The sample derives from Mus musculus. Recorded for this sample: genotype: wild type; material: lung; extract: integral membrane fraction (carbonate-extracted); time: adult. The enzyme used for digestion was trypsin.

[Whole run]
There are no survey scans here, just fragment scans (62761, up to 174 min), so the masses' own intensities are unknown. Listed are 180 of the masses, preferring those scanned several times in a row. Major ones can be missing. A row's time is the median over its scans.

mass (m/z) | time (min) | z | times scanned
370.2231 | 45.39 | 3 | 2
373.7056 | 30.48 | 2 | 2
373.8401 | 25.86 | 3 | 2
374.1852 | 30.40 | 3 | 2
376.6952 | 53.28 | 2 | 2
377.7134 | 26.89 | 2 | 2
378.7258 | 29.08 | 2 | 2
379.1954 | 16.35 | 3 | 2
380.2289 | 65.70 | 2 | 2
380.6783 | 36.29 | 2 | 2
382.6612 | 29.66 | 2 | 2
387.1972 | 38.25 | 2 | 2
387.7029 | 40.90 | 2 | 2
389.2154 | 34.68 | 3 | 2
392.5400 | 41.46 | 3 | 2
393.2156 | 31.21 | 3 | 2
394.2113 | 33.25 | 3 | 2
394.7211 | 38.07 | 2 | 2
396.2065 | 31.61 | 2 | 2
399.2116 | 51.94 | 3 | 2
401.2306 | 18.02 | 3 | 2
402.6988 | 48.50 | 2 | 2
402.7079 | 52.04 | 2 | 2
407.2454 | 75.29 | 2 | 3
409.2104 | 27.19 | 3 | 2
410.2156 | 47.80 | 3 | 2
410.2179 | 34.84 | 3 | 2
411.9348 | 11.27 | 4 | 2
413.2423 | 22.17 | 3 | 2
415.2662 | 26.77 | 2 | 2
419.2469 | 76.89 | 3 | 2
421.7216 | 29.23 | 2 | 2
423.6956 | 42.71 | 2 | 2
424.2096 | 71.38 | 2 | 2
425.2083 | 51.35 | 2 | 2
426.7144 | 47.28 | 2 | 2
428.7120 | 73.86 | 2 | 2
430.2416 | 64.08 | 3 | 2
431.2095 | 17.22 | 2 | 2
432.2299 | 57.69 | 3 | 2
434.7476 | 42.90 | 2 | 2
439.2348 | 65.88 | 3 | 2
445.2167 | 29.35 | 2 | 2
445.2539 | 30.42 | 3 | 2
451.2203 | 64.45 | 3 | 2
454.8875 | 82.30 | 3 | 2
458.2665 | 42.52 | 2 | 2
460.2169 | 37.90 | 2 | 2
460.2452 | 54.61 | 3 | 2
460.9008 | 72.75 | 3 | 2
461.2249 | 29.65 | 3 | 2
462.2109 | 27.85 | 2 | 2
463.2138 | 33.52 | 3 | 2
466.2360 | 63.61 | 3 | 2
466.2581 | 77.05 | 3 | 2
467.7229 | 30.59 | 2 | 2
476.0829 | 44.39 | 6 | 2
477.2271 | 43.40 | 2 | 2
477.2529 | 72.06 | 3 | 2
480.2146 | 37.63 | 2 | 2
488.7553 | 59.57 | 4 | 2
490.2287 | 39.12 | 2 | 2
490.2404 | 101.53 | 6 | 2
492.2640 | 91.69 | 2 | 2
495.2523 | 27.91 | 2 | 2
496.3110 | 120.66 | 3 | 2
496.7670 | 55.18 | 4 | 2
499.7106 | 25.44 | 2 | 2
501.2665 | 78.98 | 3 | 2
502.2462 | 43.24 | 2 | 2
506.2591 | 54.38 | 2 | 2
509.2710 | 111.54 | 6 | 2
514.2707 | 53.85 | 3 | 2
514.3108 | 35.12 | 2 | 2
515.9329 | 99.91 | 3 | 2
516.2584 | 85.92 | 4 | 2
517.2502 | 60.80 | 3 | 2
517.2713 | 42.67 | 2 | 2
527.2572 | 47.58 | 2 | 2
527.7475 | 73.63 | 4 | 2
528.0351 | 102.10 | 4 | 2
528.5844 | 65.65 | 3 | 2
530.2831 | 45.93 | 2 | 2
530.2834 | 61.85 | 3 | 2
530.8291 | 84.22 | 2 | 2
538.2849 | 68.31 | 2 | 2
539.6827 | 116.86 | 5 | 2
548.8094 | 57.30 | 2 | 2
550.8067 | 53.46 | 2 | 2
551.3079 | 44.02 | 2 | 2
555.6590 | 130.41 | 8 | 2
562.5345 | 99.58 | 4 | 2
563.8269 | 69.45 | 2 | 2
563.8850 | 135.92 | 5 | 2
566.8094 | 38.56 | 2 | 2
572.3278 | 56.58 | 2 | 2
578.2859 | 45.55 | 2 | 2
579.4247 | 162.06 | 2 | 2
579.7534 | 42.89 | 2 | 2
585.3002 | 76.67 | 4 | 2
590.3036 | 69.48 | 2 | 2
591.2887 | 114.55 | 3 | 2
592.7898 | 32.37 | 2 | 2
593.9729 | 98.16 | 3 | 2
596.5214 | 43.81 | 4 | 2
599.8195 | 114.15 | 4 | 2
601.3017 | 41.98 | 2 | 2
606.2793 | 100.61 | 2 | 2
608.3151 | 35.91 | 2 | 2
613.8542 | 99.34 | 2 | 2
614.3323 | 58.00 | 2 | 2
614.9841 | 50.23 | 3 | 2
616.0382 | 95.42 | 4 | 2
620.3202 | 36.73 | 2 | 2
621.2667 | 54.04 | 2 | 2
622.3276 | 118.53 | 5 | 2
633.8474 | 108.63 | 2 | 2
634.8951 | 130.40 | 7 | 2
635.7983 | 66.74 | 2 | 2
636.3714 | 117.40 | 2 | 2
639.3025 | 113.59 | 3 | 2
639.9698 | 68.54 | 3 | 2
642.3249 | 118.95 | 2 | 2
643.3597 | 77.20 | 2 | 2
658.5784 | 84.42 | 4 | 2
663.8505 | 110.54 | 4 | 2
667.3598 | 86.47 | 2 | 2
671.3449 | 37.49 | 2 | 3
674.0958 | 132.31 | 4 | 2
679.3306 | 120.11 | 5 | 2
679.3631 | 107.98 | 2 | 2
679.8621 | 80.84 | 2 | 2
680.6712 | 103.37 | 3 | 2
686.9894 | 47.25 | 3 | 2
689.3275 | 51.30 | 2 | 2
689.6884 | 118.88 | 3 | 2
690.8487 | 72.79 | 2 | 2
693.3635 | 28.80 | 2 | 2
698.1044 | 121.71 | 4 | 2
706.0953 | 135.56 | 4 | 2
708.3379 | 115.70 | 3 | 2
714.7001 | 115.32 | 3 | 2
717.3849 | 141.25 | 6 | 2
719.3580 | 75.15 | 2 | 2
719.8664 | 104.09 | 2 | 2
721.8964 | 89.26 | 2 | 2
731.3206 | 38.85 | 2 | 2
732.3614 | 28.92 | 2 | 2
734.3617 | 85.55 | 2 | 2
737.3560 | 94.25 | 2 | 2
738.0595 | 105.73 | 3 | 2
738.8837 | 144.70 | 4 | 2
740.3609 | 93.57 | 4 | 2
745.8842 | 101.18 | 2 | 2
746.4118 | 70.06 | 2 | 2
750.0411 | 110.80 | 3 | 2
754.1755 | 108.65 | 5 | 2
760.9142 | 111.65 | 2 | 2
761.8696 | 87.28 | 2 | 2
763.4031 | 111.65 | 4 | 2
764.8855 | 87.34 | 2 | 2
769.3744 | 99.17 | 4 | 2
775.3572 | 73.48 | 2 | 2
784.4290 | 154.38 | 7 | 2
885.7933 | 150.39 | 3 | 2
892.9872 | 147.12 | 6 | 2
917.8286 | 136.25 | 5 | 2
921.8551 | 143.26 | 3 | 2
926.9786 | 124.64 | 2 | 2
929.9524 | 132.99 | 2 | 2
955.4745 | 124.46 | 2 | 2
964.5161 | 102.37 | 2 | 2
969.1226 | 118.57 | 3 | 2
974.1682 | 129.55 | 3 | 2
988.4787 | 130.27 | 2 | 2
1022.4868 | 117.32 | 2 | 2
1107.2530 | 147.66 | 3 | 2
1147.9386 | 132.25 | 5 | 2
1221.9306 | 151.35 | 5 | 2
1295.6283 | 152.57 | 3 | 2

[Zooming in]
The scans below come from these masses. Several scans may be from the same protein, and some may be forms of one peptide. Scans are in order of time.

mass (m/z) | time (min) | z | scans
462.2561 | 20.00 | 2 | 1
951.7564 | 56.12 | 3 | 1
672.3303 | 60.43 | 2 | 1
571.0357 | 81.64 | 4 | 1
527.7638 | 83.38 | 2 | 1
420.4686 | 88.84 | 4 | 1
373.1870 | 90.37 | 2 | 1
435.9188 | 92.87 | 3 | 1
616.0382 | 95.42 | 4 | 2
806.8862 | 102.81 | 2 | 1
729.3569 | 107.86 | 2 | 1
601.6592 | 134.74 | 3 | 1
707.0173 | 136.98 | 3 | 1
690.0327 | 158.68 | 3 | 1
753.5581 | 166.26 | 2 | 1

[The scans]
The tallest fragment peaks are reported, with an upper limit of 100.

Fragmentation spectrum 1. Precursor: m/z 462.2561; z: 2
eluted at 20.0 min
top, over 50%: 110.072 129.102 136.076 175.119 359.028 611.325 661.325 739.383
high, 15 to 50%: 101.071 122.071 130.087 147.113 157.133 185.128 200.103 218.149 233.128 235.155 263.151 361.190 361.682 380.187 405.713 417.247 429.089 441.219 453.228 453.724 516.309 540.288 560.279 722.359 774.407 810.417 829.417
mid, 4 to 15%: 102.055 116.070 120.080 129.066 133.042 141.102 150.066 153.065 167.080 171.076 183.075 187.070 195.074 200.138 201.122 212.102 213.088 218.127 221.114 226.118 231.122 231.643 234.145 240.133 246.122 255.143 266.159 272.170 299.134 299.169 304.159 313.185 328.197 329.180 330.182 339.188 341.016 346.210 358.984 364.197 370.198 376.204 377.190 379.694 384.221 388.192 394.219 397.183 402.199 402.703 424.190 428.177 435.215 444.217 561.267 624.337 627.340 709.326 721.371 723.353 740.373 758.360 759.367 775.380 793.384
Interpreted peaks: {"175.119": "y1", "304.159": "y2", "441.219": "y3", "540.288": "y4", "611.325": "y5", "739.383": "y6", "370.198": "y6(2+)", "810.417": "y7", "405.713": "y7(2+)", "185.128": "b2", "313.185": "b3", "384.221": "b4", "424.190": "y3-17", "721.371": "y6-18", "722.359": "y6-17", "361.190": "y6-18(2+)", "361.682": "y6-17(2+)", "157.133": "a2", "299.169": "internal-QAV", "101.071": "imm Q", "102.055": "imm E", "110.072": "imm H"}
Match: LAQAVHER (confidence 99%)
Likely interfering peptide: KHQISM[Oxidation]QVAQAK (3+), giving y1 147.113, y2 218.149, b2 266.159, y3 346.210, b3 394.219, y4 417.247, y5 516.309

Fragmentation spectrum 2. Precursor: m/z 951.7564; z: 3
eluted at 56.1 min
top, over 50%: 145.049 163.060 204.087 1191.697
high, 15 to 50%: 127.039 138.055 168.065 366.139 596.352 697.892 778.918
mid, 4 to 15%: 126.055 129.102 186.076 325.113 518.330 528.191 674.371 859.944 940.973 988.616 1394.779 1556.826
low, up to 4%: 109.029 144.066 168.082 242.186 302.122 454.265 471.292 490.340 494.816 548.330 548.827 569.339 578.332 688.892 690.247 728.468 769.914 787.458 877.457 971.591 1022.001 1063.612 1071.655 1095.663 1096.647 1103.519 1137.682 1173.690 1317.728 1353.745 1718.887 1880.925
Interpreted peaks: {"471.292": "y4", "242.186": "b2", "518.330": "b4", "728.468": "b6", "129.102": "y1-18", "454.265": "y4-17", "490.340": "a4", "138.055": "HexNAc fragment oxonium", "144.066": "HexNAc fragment oxonium", "168.065": "HexNAc-2H2O oxonium", "186.076": "HexNAc-H2O oxonium", "204.087": "HexNAc oxonium", "366.139": "HexHexNAc oxonium", "494.816": "Y0(2+)", "528.191": "Hex2HexNAc oxonium", "596.352": "Y1(2+)", "697.892": "Y2(2+)", "778.918": "Y3(2+)", "859.944": "Y4(2+)", "940.973": "Y5(2+)", "988.616": "Y0", "1191.697": "Y1", "1394.779": "Y2", "1556.826": "Y3", "1718.887": "Y4", "1880.925": "Y5"}
Match: KIYIPLN[Glycan:HexNAc2Hex9]K (confidence 90%)

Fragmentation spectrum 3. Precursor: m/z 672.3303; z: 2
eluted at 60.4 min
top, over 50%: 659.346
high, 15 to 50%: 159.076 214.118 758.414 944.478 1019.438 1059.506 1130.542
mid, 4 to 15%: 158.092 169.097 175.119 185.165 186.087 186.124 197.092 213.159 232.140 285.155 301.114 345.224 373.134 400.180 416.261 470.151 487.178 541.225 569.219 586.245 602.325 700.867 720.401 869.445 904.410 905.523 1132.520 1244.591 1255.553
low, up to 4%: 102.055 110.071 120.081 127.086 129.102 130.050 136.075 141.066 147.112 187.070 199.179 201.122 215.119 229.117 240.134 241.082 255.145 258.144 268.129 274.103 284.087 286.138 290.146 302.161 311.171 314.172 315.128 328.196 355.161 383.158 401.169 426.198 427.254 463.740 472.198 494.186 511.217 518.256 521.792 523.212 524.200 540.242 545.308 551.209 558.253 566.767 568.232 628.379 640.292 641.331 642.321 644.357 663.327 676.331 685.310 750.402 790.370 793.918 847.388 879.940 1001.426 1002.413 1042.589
Interpreted peaks: no assignments
Match: unknown

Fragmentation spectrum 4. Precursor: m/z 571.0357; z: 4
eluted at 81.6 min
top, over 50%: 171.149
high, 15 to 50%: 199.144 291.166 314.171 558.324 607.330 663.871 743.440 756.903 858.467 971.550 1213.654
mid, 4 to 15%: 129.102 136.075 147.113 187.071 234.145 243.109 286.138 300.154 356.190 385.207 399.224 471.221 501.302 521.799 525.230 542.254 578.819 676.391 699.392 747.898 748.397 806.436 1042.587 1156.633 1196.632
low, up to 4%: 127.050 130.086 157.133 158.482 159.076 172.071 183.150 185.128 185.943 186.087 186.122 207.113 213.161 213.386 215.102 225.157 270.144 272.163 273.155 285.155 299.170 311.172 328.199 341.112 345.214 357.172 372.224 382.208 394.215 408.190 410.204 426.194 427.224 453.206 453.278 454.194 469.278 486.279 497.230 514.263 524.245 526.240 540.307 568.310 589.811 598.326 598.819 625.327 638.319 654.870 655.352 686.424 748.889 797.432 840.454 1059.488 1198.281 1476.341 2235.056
Interpreted peaks: no assignments
Match: not identified

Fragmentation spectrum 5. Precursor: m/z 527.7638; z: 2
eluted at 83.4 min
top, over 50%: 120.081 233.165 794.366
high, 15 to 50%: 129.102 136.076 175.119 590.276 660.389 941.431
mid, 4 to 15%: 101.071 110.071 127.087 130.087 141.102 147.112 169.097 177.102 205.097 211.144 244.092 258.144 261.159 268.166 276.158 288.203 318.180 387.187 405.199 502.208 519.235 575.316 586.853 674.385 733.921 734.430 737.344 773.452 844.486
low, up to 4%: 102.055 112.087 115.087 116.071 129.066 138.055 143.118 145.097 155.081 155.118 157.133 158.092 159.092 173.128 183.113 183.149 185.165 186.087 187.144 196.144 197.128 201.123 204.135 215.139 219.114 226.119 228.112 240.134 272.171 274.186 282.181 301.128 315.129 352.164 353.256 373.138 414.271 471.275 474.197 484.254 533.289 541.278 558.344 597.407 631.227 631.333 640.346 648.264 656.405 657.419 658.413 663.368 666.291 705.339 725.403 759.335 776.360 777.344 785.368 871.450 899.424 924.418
Interpreted peaks: {"147.112": "y1", "276.158": "y2", "405.199": "y3", "519.235": "y4", "590.276": "y5", "737.344": "y6", "794.366": "y7", "941.431": "y8", "261.159": "b2", "318.180": "b3", "129.102": "y1-18", "130.087": "y1-17", "258.144": "y2-18", "387.187": "y3-18", "502.208": "y4-17", "776.360": "y7-18", "777.344": "y7-17", "233.165": "a2", "158.092": "internal-AN-28", "177.102": "internal-FG-28", "186.087": "internal-AN", "205.097": "internal-FG", "219.114": "internal-FA", "244.092": "internal-NE", "315.129": "internal-ANE", "352.164": "internal-FGF", "102.055": "imm E", "120.081": "imm F"}
Match: IFGFANEEK (confidence 99%)

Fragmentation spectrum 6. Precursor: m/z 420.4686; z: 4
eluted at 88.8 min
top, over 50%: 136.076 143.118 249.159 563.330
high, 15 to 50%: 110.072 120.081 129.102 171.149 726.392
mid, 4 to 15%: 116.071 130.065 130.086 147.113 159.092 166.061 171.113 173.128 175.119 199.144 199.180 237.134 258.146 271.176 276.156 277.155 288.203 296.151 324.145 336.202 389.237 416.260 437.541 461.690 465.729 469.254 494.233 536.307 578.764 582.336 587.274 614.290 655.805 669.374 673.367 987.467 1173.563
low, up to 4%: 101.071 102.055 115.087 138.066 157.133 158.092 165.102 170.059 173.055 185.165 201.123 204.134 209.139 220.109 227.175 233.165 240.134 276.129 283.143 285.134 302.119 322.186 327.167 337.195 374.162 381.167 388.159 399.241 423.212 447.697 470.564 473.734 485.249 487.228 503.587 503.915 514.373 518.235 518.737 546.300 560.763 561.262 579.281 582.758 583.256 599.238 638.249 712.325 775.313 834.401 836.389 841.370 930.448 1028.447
Interpreted peaks: {"147.113": "y1", "276.156": "y2", "389.237": "y3", "536.307": "y4", "673.367": "y5", "930.448": "y7", "465.729": "y7(2+)", "987.467": "y8", "494.233": "y8(2+)", "1173.563": "y9", "587.274": "y9(2+)", "655.805": "y10(2+)", "437.541": "y10(3+)", "470.564": "y11(3+)", "503.587": "y12(3+)", "171.113": "b2", "129.102": "y1-18", "130.086": "y1-17", "258.146": "y2-18", "578.764": "y9-17(2+)", "143.118": "a2", "336.202": "internal-VVH", "381.167": "internal-HWG", "423.212": "internal-VHW", "102.055": "imm E", "110.072": "imm H", "120.081": "imm F", "159.092": "imm W"}
Match: AVVVHWGPC[Carbamidomethyl]HFLEK (confidence 99%)

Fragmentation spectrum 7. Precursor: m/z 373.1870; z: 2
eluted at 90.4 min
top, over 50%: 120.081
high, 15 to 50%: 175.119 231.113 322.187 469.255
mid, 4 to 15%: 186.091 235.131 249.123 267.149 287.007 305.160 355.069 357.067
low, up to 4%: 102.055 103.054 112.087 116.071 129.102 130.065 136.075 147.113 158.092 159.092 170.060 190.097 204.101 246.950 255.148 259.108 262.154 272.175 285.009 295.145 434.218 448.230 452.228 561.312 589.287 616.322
Interpreted peaks: no assignments
Match: unassigned

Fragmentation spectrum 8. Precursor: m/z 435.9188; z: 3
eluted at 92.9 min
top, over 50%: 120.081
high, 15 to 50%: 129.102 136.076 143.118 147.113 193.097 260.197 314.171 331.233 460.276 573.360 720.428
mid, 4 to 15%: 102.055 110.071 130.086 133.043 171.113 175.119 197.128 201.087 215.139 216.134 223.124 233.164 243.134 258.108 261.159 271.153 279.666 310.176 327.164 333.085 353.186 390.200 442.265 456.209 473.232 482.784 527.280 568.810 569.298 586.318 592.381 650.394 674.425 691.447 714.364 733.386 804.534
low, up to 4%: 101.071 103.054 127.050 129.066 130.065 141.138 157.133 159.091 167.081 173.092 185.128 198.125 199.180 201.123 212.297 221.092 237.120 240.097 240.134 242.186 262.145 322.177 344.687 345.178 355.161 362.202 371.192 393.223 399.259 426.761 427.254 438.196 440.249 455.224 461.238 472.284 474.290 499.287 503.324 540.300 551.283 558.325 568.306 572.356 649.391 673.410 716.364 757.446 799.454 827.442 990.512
Interpreted peaks: {"147.113": "y1", "260.197": "y2", "331.233": "y3", "460.276": "y4", "573.360": "y5", "720.428": "y6", "216.134": "b2", "345.178": "b3", "173.092": "b3(2+)", "473.232": "b4", "237.120": "b4(2+)", "586.318": "b5", "733.386": "b6", "129.102": "y1-18", "130.086": "y1-17", "242.186": "y2-18", "442.265": "y4-18", "472.284": "y8-18(2+)", "198.125": "b2-18", "327.164": "b3-18", "455.224": "b4-18", "456.209": "b4-17", "568.306": "b5-18", "569.298": "b5-17", "716.364": "b6-17", "558.325": "a5", "157.133": "internal-AL-28", "185.128": "internal-AL", "201.087": "internal-EA", "215.139": "internal-LE-28", "233.164": "internal-LF-28", "240.097": "internal-EQ-18", "243.134": "internal-LE", "258.108": "internal-EQ", "261.159": "internal-LF", "314.171": "internal-LEA", "371.192": "internal-EQL", "390.200": "internal-FLE", "427.254": "internal-LEAL", "461.238": "internal-FLEA", "499.287": "internal-KEQL", "101.071": "imm Q", "102.055": "imm E", "120.081": "imm F"}
Match: SKEQLFLEALK (confidence 99%)

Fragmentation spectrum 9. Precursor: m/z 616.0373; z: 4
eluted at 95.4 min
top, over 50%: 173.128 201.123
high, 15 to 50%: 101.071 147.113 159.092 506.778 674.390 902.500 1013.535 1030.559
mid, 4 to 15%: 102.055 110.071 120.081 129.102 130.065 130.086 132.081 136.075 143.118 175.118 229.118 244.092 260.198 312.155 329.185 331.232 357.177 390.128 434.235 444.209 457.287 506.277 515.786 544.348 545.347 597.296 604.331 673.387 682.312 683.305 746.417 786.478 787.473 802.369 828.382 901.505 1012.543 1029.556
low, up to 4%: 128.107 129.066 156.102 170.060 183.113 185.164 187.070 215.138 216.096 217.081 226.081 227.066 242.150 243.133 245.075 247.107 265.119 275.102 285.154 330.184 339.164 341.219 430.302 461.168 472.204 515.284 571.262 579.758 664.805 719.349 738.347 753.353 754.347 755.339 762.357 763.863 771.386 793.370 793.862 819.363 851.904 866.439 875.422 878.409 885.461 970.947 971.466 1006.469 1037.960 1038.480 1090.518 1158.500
Interpreted peaks: {"147.113": "y1", "457.287": "y4", "604.331": "y5", "719.349": "y6", "1090.518": "y9", "664.805": "y11(2+)", "738.347": "y12(2+)", "802.369": "y13(2+)", "851.904": "y14(2+)", "1037.960": "y17(2+)", "129.102": "y1-18", "130.086": "y1-17", "444.209": "y8-17(2+)", "793.370": "y13-18(2+)", "793.862": "y13-17(2+)", "971.466": "y16-18(2+)", "101.071": "imm Q", "102.055": "imm E", "110.071": "imm H", "120.081": "imm F", "159.092": "imm W"}
Match: WTVDEQVQFTHWNADM[Oxidation]PGRK (confidence 90%)
Likely interfering peptide: SIQDIENVALK (2+), giving b2 201.123, y2 260.198, y3 331.232, y4 430.302, y5 544.348, y6 673.387, y9 1029.556

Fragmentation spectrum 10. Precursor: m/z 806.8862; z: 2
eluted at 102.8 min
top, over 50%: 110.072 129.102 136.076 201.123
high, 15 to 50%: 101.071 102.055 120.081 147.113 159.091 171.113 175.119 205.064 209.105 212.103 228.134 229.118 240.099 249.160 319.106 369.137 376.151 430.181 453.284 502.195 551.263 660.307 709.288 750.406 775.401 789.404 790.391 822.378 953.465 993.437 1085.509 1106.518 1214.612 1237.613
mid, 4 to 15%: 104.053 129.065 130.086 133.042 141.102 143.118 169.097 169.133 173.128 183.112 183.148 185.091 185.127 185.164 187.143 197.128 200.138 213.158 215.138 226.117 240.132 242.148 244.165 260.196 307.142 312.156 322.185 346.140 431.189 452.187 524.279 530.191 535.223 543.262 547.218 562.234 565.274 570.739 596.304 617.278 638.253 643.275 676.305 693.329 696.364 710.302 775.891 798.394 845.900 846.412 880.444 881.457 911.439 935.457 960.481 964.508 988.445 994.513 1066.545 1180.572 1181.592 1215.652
Interpreted peaks: {"453.284": "y4", "696.364": "y6", "953.465": "y8", "1066.545": "y9", "1180.572": "y10", "1237.613": "y11", "229.118": "b2", "376.151": "b3", "547.218": "b5", "660.307": "b6", "935.457": "y8-18", "312.156": "b3-64", "530.191": "b5-17", "596.304": "b6-64", "643.275": "b6-17", "201.123": "a2", "101.071": "imm Q", "102.055": "imm E", "104.053": "imm M", "110.072": "imm H"}
Match: DLM[Oxidation]GNIEQNEHAII (confidence 99%)

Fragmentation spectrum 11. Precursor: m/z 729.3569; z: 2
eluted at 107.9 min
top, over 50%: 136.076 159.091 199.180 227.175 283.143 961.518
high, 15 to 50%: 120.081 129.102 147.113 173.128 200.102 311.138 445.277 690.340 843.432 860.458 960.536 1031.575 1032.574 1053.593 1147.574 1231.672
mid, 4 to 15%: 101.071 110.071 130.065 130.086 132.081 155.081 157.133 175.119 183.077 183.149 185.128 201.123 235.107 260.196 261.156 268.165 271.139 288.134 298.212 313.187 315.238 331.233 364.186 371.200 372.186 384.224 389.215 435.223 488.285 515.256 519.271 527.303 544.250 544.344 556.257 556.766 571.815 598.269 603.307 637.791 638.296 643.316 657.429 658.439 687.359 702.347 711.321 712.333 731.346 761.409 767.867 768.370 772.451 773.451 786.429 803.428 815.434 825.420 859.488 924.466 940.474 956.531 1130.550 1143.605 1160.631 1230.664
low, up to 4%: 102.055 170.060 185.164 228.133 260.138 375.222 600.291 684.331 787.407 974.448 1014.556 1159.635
Interpreted peaks: {"147.113": "y1", "261.156": "y2", "389.215": "y3", "488.285": "y4", "603.307": "y5", "690.340": "y6", "803.428": "y7", "860.458": "y8", "1147.574": "y10", "311.138": "b2", "598.269": "b4", "768.370": "b6", "129.102": "y1-18", "130.086": "y1-17", "372.186": "y3-17", "843.432": "y8-17", "1130.550": "y10-17", "283.143": "a2", "101.071": "imm Q", "120.081": "imm F", "136.076": "imm Y", "159.091": "imm W"}
Match: YFWTGLSDVQNK (confidence 99%)
Likely interfering peptide: ILAQATSDLVNAIK (2+), giving b2 227.175, y2 260.196, b3 298.212, y3 331.233, y4 445.277, y5 544.344, y6 657.429, y8 859.488, y9 960.536, y10 1031.575, y11 1159.635, y12 1230.664

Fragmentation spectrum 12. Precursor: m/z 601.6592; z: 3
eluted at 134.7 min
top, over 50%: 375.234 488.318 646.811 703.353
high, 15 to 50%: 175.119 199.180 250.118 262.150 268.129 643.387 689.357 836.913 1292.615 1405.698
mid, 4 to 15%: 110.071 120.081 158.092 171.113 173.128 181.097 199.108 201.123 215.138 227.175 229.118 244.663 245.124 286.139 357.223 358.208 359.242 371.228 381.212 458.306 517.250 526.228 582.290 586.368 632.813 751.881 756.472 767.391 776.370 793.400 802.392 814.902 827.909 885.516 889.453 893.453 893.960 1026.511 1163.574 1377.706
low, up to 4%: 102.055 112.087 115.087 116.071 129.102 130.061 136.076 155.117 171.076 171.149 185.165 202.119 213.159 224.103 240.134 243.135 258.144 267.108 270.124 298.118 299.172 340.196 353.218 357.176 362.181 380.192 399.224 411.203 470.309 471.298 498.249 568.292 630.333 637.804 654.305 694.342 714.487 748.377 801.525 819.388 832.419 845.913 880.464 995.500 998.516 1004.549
Interpreted peaks: {"175.119": "y1", "359.242": "y3", "458.306": "y4", "586.368": "y5", "643.387": "y6", "756.472": "y7", "885.516": "y8", "243.135": "b2", "357.176": "b3", "819.388": "b7", "158.092": "y1-17", "654.305": "b6-18", "215.138": "a2", "102.055": "imm E", "112.087": "imm R-17", "120.081": "imm F"}
Match: LENIDSFVELGQVALR (confidence 90%)

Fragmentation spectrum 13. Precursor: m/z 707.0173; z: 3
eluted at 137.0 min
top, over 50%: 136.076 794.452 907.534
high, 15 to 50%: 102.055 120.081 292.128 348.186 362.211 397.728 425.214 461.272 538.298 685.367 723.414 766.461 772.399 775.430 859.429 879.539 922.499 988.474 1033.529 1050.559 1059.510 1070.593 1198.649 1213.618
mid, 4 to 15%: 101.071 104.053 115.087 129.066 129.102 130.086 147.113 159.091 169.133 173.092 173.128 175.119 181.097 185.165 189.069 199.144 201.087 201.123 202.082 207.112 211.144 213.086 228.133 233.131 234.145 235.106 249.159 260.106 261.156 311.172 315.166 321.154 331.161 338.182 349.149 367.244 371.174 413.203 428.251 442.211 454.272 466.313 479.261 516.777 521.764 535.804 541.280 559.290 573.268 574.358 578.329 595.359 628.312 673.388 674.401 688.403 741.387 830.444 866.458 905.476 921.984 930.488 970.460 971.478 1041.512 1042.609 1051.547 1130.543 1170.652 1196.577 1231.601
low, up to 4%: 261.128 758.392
Interpreted peaks: {"175.119": "y1", "338.182": "y2", "425.214": "y3", "538.298": "y4", "685.367": "y5", "772.399": "y6", "859.429": "y7", "988.474": "y8", "1059.510": "y9", "1130.543": "y10", "1231.601": "y11", "189.069": "b2", "260.106": "b3", "559.290": "b6", "321.154": "y2-17", "970.460": "y8-18", "442.211": "b5-18", "541.280": "b6-18", "628.312": "b7-18", "971.478": "b10-18", "102.055": "imm E", "104.053": "imm M", "120.081": "imm F", "136.076": "imm Y"}
Match: MGASLVSIETAAESSFLSYR (confidence 99%)
Likely interfering peptide: RPIVEQALYQFSNLLNSK (3+), giving y1 147.113, y2 234.145, y3 348.186, b3 367.244, y4 461.272, b4 466.313, y5 574.358, b5 595.359, y6 688.403, b6 723.414, y7 775.430, b7 794.452, b8 907.534, y8 922.499, y9 1050.559, b9 1070.593, y10 1213.618

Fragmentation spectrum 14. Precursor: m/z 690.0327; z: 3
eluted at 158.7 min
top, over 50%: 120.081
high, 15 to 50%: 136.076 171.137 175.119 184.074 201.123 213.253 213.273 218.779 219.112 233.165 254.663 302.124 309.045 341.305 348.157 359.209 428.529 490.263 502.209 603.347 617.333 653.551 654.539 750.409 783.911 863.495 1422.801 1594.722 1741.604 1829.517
Interpreted peaks: no assignments
Match: no confident match

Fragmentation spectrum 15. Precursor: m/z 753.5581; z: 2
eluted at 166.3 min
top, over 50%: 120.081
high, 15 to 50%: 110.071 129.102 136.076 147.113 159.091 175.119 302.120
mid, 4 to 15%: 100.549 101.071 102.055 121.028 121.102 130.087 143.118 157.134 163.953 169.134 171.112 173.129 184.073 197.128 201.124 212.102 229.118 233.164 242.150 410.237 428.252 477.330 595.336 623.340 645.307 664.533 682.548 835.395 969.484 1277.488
Interpreted peaks: no assignments
Match: unknown

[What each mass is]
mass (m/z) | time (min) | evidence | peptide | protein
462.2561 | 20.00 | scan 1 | LAQAVHER | Acot2
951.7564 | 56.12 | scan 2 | KIYIPLN[Glycan:HexNAc2Hex9]K | Ncstn
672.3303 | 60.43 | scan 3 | unassigned | -
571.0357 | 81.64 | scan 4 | unassigned | -
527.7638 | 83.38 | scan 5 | IFGFANEEK | Mrc1
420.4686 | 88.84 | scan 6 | AVVVHWGPC[Carbamidomethyl]HFLEK | Sppl2a
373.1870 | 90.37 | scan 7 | unassigned | -
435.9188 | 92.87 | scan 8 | SKEQLFLEALK | Fcgrt
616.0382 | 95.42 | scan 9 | WTVDEQVQFTHWNADM[Oxidation]PGRK | Mrc1
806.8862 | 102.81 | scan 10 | DLM[Oxidation]GNIEQNEHAII | Mrc1
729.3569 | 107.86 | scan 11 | YFWTGLSDVQNK | Mrc1
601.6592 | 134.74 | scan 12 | LENIDSFVELGQVALR | Ncstn
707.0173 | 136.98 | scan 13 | MGASLVSIETAAESSFLSYR | Mrc1
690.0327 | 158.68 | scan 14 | unassigned | -
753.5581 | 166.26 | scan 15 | unassigned | -

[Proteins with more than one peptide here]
- Scans 2 and 12: 2 peptides of Nicastrin (Ncstn, P57716). These scans cover residues 38-45 and 355-370 of its 708 residues.
- Scans 5, 9, 10, 11 and 13: 5 peptides of Macrophage mannose receptor 1 (Mrc1, Q61830). These scans cover residues 562-573, 578-597, 958-966, 1265-1284 and 1443-1456 of its 1456 residues.